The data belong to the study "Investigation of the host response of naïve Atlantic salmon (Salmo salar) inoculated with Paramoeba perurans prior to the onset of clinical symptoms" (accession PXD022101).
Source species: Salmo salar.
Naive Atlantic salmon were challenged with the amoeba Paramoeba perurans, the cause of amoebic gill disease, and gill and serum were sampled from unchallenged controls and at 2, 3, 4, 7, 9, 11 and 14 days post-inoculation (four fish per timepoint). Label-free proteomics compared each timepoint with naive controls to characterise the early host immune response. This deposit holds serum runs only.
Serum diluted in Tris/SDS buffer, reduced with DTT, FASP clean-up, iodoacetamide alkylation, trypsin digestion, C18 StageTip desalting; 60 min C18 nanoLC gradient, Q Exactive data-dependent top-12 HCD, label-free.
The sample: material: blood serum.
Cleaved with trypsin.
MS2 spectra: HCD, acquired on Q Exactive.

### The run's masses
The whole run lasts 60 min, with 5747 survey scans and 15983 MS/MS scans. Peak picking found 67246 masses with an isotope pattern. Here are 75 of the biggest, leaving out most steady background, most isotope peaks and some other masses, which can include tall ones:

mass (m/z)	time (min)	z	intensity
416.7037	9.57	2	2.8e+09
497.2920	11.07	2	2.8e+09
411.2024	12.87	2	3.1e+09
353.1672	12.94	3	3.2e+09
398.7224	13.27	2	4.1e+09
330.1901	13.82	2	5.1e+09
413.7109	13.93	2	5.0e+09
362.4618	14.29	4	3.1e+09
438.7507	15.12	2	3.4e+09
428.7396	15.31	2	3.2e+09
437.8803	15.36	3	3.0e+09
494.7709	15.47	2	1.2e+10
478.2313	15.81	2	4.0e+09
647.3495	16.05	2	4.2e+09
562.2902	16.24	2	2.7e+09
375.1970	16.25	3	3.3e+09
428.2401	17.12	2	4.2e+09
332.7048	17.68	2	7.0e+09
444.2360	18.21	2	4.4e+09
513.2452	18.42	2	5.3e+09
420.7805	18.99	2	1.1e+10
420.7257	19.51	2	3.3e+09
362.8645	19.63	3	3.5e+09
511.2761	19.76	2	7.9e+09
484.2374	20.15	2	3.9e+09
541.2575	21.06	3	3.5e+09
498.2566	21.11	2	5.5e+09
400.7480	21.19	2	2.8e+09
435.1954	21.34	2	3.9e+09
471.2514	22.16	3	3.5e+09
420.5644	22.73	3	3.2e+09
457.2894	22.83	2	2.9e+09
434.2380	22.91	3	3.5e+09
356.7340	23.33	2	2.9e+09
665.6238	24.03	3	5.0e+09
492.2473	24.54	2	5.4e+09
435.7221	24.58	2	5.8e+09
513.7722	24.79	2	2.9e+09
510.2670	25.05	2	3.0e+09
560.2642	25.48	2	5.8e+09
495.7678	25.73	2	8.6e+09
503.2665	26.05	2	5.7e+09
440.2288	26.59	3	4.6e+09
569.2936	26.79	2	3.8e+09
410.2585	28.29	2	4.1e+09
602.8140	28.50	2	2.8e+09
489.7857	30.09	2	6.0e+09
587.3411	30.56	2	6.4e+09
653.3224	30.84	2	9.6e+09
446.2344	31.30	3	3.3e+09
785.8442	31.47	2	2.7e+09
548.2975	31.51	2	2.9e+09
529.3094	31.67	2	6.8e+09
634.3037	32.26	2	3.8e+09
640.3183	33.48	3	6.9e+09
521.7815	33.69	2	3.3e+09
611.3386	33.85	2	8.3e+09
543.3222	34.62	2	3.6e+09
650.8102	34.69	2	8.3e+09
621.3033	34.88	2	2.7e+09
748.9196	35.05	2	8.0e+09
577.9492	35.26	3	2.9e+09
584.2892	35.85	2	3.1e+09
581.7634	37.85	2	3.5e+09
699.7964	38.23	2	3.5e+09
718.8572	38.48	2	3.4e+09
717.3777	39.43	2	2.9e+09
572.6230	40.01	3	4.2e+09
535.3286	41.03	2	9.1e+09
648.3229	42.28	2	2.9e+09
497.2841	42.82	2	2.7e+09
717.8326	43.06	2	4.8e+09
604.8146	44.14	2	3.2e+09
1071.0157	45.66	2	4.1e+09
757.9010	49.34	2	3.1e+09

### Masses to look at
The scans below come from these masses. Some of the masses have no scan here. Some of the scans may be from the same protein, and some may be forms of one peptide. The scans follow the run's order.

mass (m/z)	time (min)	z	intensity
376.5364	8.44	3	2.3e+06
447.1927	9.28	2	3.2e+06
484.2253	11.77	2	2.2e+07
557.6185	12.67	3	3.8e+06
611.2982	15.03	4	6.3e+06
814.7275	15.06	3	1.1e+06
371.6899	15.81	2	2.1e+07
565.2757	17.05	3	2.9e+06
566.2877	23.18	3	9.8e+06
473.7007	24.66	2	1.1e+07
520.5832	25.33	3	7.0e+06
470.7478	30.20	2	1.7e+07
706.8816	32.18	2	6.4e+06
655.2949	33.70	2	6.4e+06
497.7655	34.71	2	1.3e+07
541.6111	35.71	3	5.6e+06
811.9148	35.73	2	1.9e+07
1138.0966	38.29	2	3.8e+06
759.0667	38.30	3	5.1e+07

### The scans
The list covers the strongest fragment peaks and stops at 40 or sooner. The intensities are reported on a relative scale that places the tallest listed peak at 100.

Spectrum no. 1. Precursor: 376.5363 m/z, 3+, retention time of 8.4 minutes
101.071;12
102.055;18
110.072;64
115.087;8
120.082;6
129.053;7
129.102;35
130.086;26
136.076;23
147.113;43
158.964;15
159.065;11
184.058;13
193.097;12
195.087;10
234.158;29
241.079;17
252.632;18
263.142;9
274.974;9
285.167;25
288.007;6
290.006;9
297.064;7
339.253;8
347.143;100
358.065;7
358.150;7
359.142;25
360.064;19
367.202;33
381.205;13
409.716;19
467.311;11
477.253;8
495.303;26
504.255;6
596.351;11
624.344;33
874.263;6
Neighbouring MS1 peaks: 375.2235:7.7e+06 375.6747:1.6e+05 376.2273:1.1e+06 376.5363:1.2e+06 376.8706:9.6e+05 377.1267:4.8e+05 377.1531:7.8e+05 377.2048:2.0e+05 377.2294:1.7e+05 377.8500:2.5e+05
Top hit: GARPIEHGYK 0.99
From: Fibrinogen alpha chain isoform X1 (fga, A0A1S3SBW9)
Assignments: 147.113 is y1 | 367.202 is y3 | 504.255 is y4 | 252.632 is y4++ | 285.167 is b3 | 495.303 is b5 | 624.344 is b6 | 381.205 is b7++ | 409.716 is b8++ | 129.102 is y1-H2O | 130.086 is y1-NH3 | 101.071 is a2 | 467.311 is a5 | 596.351 is a6 | 195.087 is internal HG | 358.150 is internal HGY | 102.055 is immonium E | 110.072 is immonium H | 136.076 is immonium Y

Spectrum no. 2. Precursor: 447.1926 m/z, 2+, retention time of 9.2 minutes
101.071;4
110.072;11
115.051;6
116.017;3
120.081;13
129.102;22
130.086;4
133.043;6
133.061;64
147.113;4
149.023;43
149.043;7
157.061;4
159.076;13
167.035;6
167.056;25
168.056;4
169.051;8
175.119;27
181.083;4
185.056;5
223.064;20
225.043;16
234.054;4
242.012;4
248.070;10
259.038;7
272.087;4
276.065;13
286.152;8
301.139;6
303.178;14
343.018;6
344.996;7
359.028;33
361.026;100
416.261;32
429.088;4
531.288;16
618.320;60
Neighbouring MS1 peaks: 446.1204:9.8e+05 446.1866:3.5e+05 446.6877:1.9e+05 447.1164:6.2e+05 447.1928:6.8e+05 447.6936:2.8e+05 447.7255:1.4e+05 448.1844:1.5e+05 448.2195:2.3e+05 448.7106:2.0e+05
Top hit: DC(cam)SDIQR 0.99
From: Fibrinogen alpha chain isoform X1 (fga, A0A1S3SBW9)
Assignments: 175.119 is y1 | 303.178 is y2 | 416.261 is y3 | 531.288 is y4 | 618.320 is y5 | 276.065 is b2 | 286.152 is y2-NH3 | 248.070 is a2 | 101.071 is immonium Q | 133.043 is immonium C(cam)

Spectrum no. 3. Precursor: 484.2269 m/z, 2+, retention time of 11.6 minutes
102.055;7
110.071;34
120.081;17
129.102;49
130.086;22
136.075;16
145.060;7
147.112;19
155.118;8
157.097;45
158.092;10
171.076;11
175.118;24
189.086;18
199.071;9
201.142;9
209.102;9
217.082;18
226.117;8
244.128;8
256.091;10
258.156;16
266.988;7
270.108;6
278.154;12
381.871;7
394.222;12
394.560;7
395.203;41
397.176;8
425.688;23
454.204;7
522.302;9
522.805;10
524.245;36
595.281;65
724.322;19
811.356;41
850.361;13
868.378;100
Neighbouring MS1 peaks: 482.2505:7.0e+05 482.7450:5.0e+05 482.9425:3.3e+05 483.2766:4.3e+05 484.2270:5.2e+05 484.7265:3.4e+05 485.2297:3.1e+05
Top hit: VGSEAEGYR 0.99
From: Fibrinogen alpha chain isoform X1 (fga, A0A1S3SBW9)
Assignments: 175.118 is y1 | 395.203 is y3 | 524.245 is y4 | 595.281 is y5 | 724.322 is y6 | 811.356 is y7 | 868.378 is y8 | 157.097 is b2 | 244.128 is b3 | 158.092 is y1-NH3 | 397.176 is y7-H2O++ | 850.361 is y8-H2O | 425.688 is y8-H2O++ | 226.117 is b3-H2O | 129.102 is a2 | 145.060 is internal GS | 189.086 is internal SE-CO | 199.071 is internal SE-H2O | 217.082 is internal SE | 102.055 is immonium E | 136.075 is immonium Y

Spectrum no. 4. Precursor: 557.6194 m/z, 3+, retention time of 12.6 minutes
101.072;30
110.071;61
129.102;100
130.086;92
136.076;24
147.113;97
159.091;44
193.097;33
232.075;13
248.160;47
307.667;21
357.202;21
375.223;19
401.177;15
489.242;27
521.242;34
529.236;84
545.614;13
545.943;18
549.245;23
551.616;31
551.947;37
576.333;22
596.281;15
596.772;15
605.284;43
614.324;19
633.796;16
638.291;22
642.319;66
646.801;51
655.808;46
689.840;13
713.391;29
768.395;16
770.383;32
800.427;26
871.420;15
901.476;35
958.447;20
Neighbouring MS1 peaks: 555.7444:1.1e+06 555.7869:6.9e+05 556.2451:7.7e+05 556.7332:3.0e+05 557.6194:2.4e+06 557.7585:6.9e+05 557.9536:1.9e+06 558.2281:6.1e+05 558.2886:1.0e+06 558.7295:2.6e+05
Top hit: ERDQLQTSHNTLTK 0.99
From: C-type lectin domain family 4 member M isoform X1 (LOC123741583, A0ABM3EGV6)
Assignments: 147.113 is y1 | 248.160 is y2 | 576.333 is y5 | 713.391 is y6 | 357.202 is y6++ | 800.427 is y7 | 901.476 is y8 | 401.177 is b3 | 529.236 is b4 | 642.319 is b5 | 770.383 is b6 | 871.420 is b7 | 958.447 is b8 | 605.284 is b10++ | 655.808 is b11++ | 129.102 is y1-H2O | 130.086 is y1-NH3 | 596.281 is b10-H2O++ | 596.772 is b10-NH3++ | 646.801 is b11-H2O++ | 614.324 is a5 | 551.616 is precursor-H2O+++ | 551.947 is precursor-NH3+++ | 101.072 is immonium Q | 110.071 is immonium H

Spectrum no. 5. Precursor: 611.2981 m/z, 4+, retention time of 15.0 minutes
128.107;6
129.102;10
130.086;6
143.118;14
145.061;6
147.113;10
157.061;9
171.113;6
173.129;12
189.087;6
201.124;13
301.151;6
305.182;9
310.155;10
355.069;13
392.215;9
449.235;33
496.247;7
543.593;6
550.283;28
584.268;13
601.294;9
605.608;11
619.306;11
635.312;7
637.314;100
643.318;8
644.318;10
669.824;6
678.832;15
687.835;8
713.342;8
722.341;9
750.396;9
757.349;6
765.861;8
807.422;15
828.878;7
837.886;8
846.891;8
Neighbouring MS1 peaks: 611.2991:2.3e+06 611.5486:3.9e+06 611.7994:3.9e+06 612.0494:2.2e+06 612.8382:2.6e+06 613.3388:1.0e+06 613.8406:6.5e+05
Top hit: VTGTHFKPSTSGSSSSSGLSTGSGTK 0.99
From: Fibrinogen alpha chain isoform X1 (fga, A0A1S3SBW9)
Assignments: 147.113 is y1 | 305.182 is y3 | 392.215 is y4 | 449.235 is y5 | 550.283 is y6 | 637.314 is y7 | 750.396 is y8 | 807.422 is y9 | 201.124 is b2 | 496.247 is b5 | 643.318 is b6 | 644.318 is b13++ | 687.835 is b14++ | 846.891 is b18++ | 713.342 is b23+++ | 129.102 is y1-H2O | 130.086 is y1-NH3 | 619.306 is y7-H2O | 310.155 is y7-H2O++ | 635.312 is b13-H2O++ | 678.832 is b14-H2O++ | 722.341 is b15-H2O++ | 765.861 is b16-H2O++ | 837.886 is b18-H2O++ | 173.129 is a2 | 143.118 is internal GL-CO | 145.061 is internal SG | 171.113 is internal GL | 189.087 is internal ST

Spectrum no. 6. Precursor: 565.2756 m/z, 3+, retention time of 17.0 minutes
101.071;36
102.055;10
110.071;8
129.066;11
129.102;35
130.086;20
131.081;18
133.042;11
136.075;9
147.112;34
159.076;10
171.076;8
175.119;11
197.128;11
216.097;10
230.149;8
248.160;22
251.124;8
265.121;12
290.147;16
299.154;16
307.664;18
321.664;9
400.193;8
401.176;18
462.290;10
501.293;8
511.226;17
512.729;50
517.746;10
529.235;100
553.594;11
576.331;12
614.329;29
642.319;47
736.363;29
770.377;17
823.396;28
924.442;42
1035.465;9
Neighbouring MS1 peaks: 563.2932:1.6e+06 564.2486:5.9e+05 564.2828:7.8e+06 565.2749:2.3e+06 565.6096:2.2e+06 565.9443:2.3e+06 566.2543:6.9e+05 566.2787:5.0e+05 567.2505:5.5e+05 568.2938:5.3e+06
Top hit: ERDQLQTSC(cam)NTLTK 0.99
From: C-type lectin domain family 4 member M isoform X1 (LOC123741583, A0ABM3EGV6)
Assignments: 147.112 is y1 | 248.160 is y2 | 462.290 is y4 | 576.331 is y5 | 736.363 is y6 | 823.396 is y7 | 924.442 is y8 | 401.176 is b3 | 529.235 is b4 | 265.121 is b4++ | 642.319 is b5 | 321.664 is b5++ | 770.377 is b6 | 129.102 is y1-H2O | 130.086 is y1-NH3 | 230.149 is y2-H2O | 1035.465 is y9-NH3 | 517.746 is y9-H2O++ | 511.226 is b4-H2O | 102.055 is a1 | 216.097 is internal NT | 400.193 is internal RDQ | 101.071 is immonium Q | 133.042 is immonium C(cam)

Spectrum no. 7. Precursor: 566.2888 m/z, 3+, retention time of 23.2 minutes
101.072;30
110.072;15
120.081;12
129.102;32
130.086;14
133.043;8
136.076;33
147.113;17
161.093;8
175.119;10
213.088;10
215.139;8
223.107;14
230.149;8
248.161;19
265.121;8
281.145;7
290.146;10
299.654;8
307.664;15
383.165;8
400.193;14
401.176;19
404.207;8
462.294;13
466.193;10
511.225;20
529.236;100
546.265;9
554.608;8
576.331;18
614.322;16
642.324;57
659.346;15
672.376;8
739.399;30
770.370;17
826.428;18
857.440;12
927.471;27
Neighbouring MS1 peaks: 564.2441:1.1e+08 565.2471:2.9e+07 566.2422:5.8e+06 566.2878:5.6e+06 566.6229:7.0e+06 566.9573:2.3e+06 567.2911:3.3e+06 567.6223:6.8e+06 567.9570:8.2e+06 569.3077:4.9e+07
Top hit: ERDQLQTSYNTLTK 0.70; else ERDQLQTSYNTITK 0.25
From: C-type lectin domain family 4 member M isoform X1 (LOC123741583, A0ABM3EGV6)
Assignments for the first candidate: 147.113 is y1 | 248.161 is y2 | 462.294 is y4 | 576.331 is y5 | 739.399 is y6 | 826.428 is y7 | 927.471 is y8 | 401.176 is b3 | 529.236 is b4 | 265.121 is b4++ | 642.324 is b5 | 770.370 is b6 | 129.102 is y1-H2O | 130.086 is y1-NH3 | 230.149 is y2-H2O | 383.165 is b3-H2O | 511.225 is b4-H2O | 614.322 is a5 | 215.139 is internal TL | 400.193 is internal RDQ | 466.193 is internal TSYN | 101.072 is immonium Q | 136.076 is immonium Y

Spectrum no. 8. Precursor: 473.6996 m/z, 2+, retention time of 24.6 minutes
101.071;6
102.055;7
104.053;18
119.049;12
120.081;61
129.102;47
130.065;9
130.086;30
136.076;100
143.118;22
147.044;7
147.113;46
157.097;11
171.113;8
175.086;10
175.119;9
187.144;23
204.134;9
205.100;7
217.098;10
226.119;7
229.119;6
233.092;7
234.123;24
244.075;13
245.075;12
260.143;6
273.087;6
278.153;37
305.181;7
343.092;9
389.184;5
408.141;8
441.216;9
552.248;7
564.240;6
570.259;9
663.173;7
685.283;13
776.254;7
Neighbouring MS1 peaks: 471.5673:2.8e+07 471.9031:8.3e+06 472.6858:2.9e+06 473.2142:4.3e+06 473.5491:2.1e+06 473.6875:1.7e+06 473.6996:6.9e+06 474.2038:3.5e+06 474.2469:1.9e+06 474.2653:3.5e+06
Top hit: NFDEYMK 0.99
From: Fatty acid-binding protein, heart (fabp3, Q6R758)
Assignments: 147.113 is y1 | 278.153 is y2 | 441.216 is y3 | 570.259 is y4 | 685.283 is y5 | 129.102 is y1-H2O | 130.086 is y1-NH3 | 260.143 is y2-H2O | 552.248 is y4-H2O | 234.123 is a2 | 245.075 is internal DE | 408.141 is internal DEY | 102.055 is immonium E | 104.053 is immonium M | 120.081 is immonium F | 136.076 is immonium Y

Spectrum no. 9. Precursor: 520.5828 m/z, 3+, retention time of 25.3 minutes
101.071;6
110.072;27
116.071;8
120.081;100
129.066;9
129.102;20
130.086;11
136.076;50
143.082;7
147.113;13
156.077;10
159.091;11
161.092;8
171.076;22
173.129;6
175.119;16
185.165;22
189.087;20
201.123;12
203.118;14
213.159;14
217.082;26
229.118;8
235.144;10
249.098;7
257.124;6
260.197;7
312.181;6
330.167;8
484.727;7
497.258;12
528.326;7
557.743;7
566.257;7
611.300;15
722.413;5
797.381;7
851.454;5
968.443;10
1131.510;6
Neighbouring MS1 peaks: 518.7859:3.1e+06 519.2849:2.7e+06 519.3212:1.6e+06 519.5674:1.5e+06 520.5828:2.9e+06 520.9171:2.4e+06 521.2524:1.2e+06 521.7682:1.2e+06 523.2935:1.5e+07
Top hit: TDIVYGNWNGQHR 0.99
From: Cartilage acidic protein 1 isoform X1 (LOC106591788, A0A1S3QEX0)
Assignments: 175.119 is y1 | 312.181 is y2 | 497.258 is y4 | 611.300 is y5 | 797.381 is y6 | 968.443 is y8 | 484.727 is y8++ | 1131.510 is y9 | 566.257 is y9++ | 217.082 is b2 | 330.167 is b3 | 557.743 is y9-NH3++ | 189.087 is a2 | 185.165 is internal IV-CO | 201.123 is internal DI-CO | 213.159 is internal IV | 229.118 is internal DI | 101.071 is immonium Q | 110.072 is immonium H | 136.076 is immonium Y | 159.091 is immonium W

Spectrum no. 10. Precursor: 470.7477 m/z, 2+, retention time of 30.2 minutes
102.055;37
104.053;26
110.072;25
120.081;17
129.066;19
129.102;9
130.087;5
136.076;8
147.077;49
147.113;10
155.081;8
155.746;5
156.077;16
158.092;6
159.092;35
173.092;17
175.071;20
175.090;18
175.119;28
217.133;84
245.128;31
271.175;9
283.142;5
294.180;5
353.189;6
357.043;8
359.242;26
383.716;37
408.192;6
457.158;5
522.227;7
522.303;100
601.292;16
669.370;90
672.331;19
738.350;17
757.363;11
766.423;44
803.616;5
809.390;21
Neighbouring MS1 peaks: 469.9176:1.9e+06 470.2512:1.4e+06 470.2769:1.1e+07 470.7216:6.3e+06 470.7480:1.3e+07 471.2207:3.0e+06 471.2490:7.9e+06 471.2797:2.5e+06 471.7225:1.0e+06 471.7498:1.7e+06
Top hit: SSPFYALR 0.99
From: Cartilage acidic protein 1 isoform X1 (LOC106591788, A0A1S3QEX0)
Assignments: 175.119 is y1 | 359.242 is y3 | 522.303 is y4 | 669.370 is y5 | 766.423 is y6 | 383.716 is y6++ | 175.071 is b2 | 158.092 is y1-NH3 | 271.175 is y2-NH3 | 147.077 is a2 | 217.133 is internal PF-CO | 245.128 is internal PF | 408.192 is internal PFY | 120.081 is immonium F | 136.076 is immonium Y

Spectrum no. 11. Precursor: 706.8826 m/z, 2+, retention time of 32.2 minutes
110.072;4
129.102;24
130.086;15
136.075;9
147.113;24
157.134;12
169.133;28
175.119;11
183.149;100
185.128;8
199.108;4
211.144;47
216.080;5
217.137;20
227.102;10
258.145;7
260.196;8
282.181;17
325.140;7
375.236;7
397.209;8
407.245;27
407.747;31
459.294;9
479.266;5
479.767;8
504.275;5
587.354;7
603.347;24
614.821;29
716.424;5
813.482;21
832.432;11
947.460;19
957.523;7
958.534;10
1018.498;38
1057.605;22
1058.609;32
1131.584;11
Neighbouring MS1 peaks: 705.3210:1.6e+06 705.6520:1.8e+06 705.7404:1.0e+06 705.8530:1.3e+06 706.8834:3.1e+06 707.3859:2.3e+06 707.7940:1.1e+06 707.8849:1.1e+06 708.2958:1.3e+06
Top hit: LAPLADNMQAQLK 0.99
From: Type-4 ice-structuring protein (AFP4, B5X6Y1)
Assignments: 147.113 is y1 | 260.196 is y2 | 459.294 is y4 | 587.354 is y5 | 832.432 is y7 | 947.460 is y8 | 1018.498 is y9 | 1131.584 is y10 | 614.821 is y11++ | 185.128 is b2 | 282.181 is b3 | 129.102 is y1-H2O | 130.086 is y1-NH3 | 157.134 is a2 | 397.209 is internal PLAD

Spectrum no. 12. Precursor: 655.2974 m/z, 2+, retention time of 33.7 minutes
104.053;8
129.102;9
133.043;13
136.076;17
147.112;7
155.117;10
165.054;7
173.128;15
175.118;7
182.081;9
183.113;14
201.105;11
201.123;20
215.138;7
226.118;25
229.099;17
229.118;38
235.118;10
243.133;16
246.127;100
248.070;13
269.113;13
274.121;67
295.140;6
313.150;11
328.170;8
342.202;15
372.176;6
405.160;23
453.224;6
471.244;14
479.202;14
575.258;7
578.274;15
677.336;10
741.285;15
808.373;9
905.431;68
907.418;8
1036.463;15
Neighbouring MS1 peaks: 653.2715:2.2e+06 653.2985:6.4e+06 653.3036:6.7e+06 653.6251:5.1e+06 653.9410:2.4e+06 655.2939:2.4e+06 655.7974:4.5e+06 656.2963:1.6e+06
Top hit: C(cam)LMPMVVGSC(cam)R 0.99
From: Kunitz-type protease inhibitor 2 isoform X1 (spint2, A0A1S3SYY3)
Assignments: 175.118 is y1 | 479.202 is y4 | 578.274 is y5 | 677.336 is y6 | 808.373 is y7 | 905.431 is y8 | 453.224 is y8++ | 1036.463 is y9 | 274.121 is b2 | 405.160 is b3 | 133.043 is a1 | 246.127 is a2 | 201.105 is internal MP-CO | 229.099 is internal MP | 248.070 is internal SC(cam) | 328.170 is internal PMV | 104.053 is immonium M

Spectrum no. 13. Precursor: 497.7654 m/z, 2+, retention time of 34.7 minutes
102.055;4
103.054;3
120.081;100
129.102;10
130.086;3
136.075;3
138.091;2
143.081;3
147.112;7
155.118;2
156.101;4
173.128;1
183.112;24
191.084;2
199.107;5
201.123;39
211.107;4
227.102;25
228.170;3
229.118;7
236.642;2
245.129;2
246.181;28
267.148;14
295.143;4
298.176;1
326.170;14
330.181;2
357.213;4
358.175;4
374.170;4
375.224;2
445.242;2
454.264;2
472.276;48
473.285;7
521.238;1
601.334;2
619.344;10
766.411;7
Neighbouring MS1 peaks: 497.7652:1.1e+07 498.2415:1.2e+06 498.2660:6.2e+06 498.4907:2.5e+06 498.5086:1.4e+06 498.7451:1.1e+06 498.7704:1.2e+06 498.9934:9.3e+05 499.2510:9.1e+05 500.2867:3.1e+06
Top hit: EVFFPEVK 0.99
From: Fibrinogen alpha chain isoform X1 (fga, A0A1S3SBW9)
Assignments: 147.112 is y1 | 246.181 is y2 | 375.224 is y3 | 472.276 is y4 | 236.642 is y4++ | 619.344 is y5 | 766.411 is y6 | 229.118 is b2 | 129.102 is y1-H2O | 130.086 is y1-NH3 | 228.170 is y2-H2O | 357.213 is y3-H2O | 454.264 is y4-H2O | 601.334 is y5-H2O | 211.107 is b2-H2O | 358.175 is b3-H2O | 102.055 is a1 | 201.123 is a2 | 199.107 is internal PE-CO | 227.102 is internal PE | 245.129 is internal FP | 267.148 is internal FF-CO | 295.143 is internal FF | 326.170 is internal PEV | 374.170 is internal FPE | 521.238 is internal FFPE | 120.081 is immonium F

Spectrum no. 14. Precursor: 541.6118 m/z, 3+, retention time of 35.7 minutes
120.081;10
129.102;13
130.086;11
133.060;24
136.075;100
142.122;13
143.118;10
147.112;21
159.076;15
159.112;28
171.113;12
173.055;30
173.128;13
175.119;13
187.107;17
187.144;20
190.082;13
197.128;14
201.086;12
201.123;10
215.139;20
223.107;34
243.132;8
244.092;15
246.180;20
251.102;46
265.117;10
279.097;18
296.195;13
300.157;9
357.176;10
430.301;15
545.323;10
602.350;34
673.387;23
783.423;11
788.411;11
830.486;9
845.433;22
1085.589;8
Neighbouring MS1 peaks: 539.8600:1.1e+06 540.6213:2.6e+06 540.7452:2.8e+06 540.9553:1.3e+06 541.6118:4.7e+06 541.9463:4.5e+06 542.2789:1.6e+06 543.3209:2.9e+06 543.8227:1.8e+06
Top hit: LTVAEYTGDAGDALVK 0.99
From: Fibrinogen alpha chain isoform X1 (fga, A0A1S3SBW9)
Assignments: 147.112 is y1 | 246.180 is y2 | 430.301 is y4 | 545.323 is y5 | 602.350 is y6 | 673.387 is y7 | 788.411 is y8 | 845.433 is y9 | 215.139 is b2 | 129.102 is y1-H2O | 130.086 is y1-NH3 | 197.128 is b2-H2O | 296.195 is b3-H2O | 187.144 is a2 | 143.118 is internal VA-CO | 159.076 is internal TG | 171.113 is internal VA | 173.055 is internal GD | 173.128 is internal TV-CO | 201.086 is internal AE | 201.123 is internal TV | 244.092 is internal GDA | 265.117 is internal YT | 300.157 is internal VAE | 357.176 is internal GDAL | 136.075 is immonium Y

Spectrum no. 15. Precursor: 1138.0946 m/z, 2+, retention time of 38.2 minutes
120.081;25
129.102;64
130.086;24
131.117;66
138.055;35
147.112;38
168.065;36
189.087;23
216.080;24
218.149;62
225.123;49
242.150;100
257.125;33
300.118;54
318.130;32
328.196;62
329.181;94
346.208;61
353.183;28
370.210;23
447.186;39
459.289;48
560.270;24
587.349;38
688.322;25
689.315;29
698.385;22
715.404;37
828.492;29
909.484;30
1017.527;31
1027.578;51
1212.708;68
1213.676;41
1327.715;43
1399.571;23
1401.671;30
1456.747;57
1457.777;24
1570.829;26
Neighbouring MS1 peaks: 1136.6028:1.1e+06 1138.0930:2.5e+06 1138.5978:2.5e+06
Top hit: IQSETFLEDGKAQLQQIQAK 0.99
From: Type-4 ice-structuring protein (AFP4, B5X6Y1)
Assignments: 147.112 is y1 | 218.149 is y2 | 346.208 is y3 | 459.289 is y4 | 587.349 is y5 | 715.404 is y6 | 828.492 is y7 | 1027.578 is y9 | 1212.708 is y11 | 1327.715 is y12 | 909.484 is y16++ | 1017.527 is y18++ | 242.150 is b2 | 329.181 is b3 | 129.102 is y1-H2O | 130.086 is y1-NH3 | 328.196 is y3-H2O | 698.385 is y6-NH3 | 225.123 is b2-NH3 | 688.322 is b6-H2O | 689.315 is b6-NH3 | 257.125 is internal QQ | 300.118 is internal SET-H2O | 318.130 is internal SET | 370.210 is internal QLQ | 120.081 is immonium F

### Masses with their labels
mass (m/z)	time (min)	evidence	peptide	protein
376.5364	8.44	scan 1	GARPIEHGYK	fga
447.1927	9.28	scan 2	DC(cam)SDIQR	fga
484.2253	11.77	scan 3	VGSEAEGYR	fga
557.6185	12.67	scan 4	ERDQLQTSHNTLTK	C-type lectin domain family 4 member M isoform X1 (A0ABM3EGV6)
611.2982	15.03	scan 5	VTGTHFKPSTSGSSSSSGLSTGSGTK	fga
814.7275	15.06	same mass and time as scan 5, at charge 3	VTGTHFKPSTSGSSSSSGLSTGSGTK	fga
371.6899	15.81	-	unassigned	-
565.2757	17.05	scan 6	ERDQLQTSC(cam)NTLTK	C-type lectin domain family 4 member M isoform X1 (A0ABM3EGV6)
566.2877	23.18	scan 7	ERDQLQTSYNTLTK (I or L uncertain)	C-type lectin domain family 4 member M isoform X1 (A0ABM3EGV6)
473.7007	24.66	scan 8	NFDEYMK	fabp3
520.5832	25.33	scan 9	TDIVYGNWNGQHR	Cartilage acidic protein 1 isoform X1 (A0A1S3QEX0)
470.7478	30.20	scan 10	SSPFYALR	Cartilage acidic protein 1 isoform X1 (A0A1S3QEX0)
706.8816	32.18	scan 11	LAPLADNMQAQLK	AFP4
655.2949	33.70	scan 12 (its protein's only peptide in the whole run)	C(cam)LMPMVVGSC(cam)R	spint2 (rests on one peptide)
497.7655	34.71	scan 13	EVFFPEVK	fga
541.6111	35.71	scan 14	LTVAEYTGDAGDALVK	fga
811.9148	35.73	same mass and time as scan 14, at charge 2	LTVAEYTGDAGDALVK	fga
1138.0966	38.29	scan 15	IQSETFLEDGKAQLQQIQAK	AFP4
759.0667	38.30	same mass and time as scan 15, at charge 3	IQSETFLEDGKAQLQQIQAK	AFP4

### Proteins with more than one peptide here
- Scans 1, 2, 3, 5, 13 and 14: 6 peptides of Fibrinogen alpha chain isoform X1 (fga, A0A1S3SBW9). These scans cover residues 30-39, 245-252, 274-299, 492-498 and 611-635 of its 740 residues.
- Scans 4, 6 and 7: 3 peptides of C-type lectin domain family 4 member M isoform X1 (LOC123741583, A0ABM3EGV6). These scans cover residues 181-208 and 265-278 of its 423 residues.
- Scans 9 and 10: 2 peptides of Cartilage acidic protein 1 isoform X1 (LOC106591788, A0A1S3QEX0). These scans cover residues 113-120 and 318-330 of its 568 residues.
- Scans 11 and 15: 2 peptides of Type-4 ice-structuring protein (AFP4, B5X6Y1). These scans cover residues 51-83 of its 120 residues.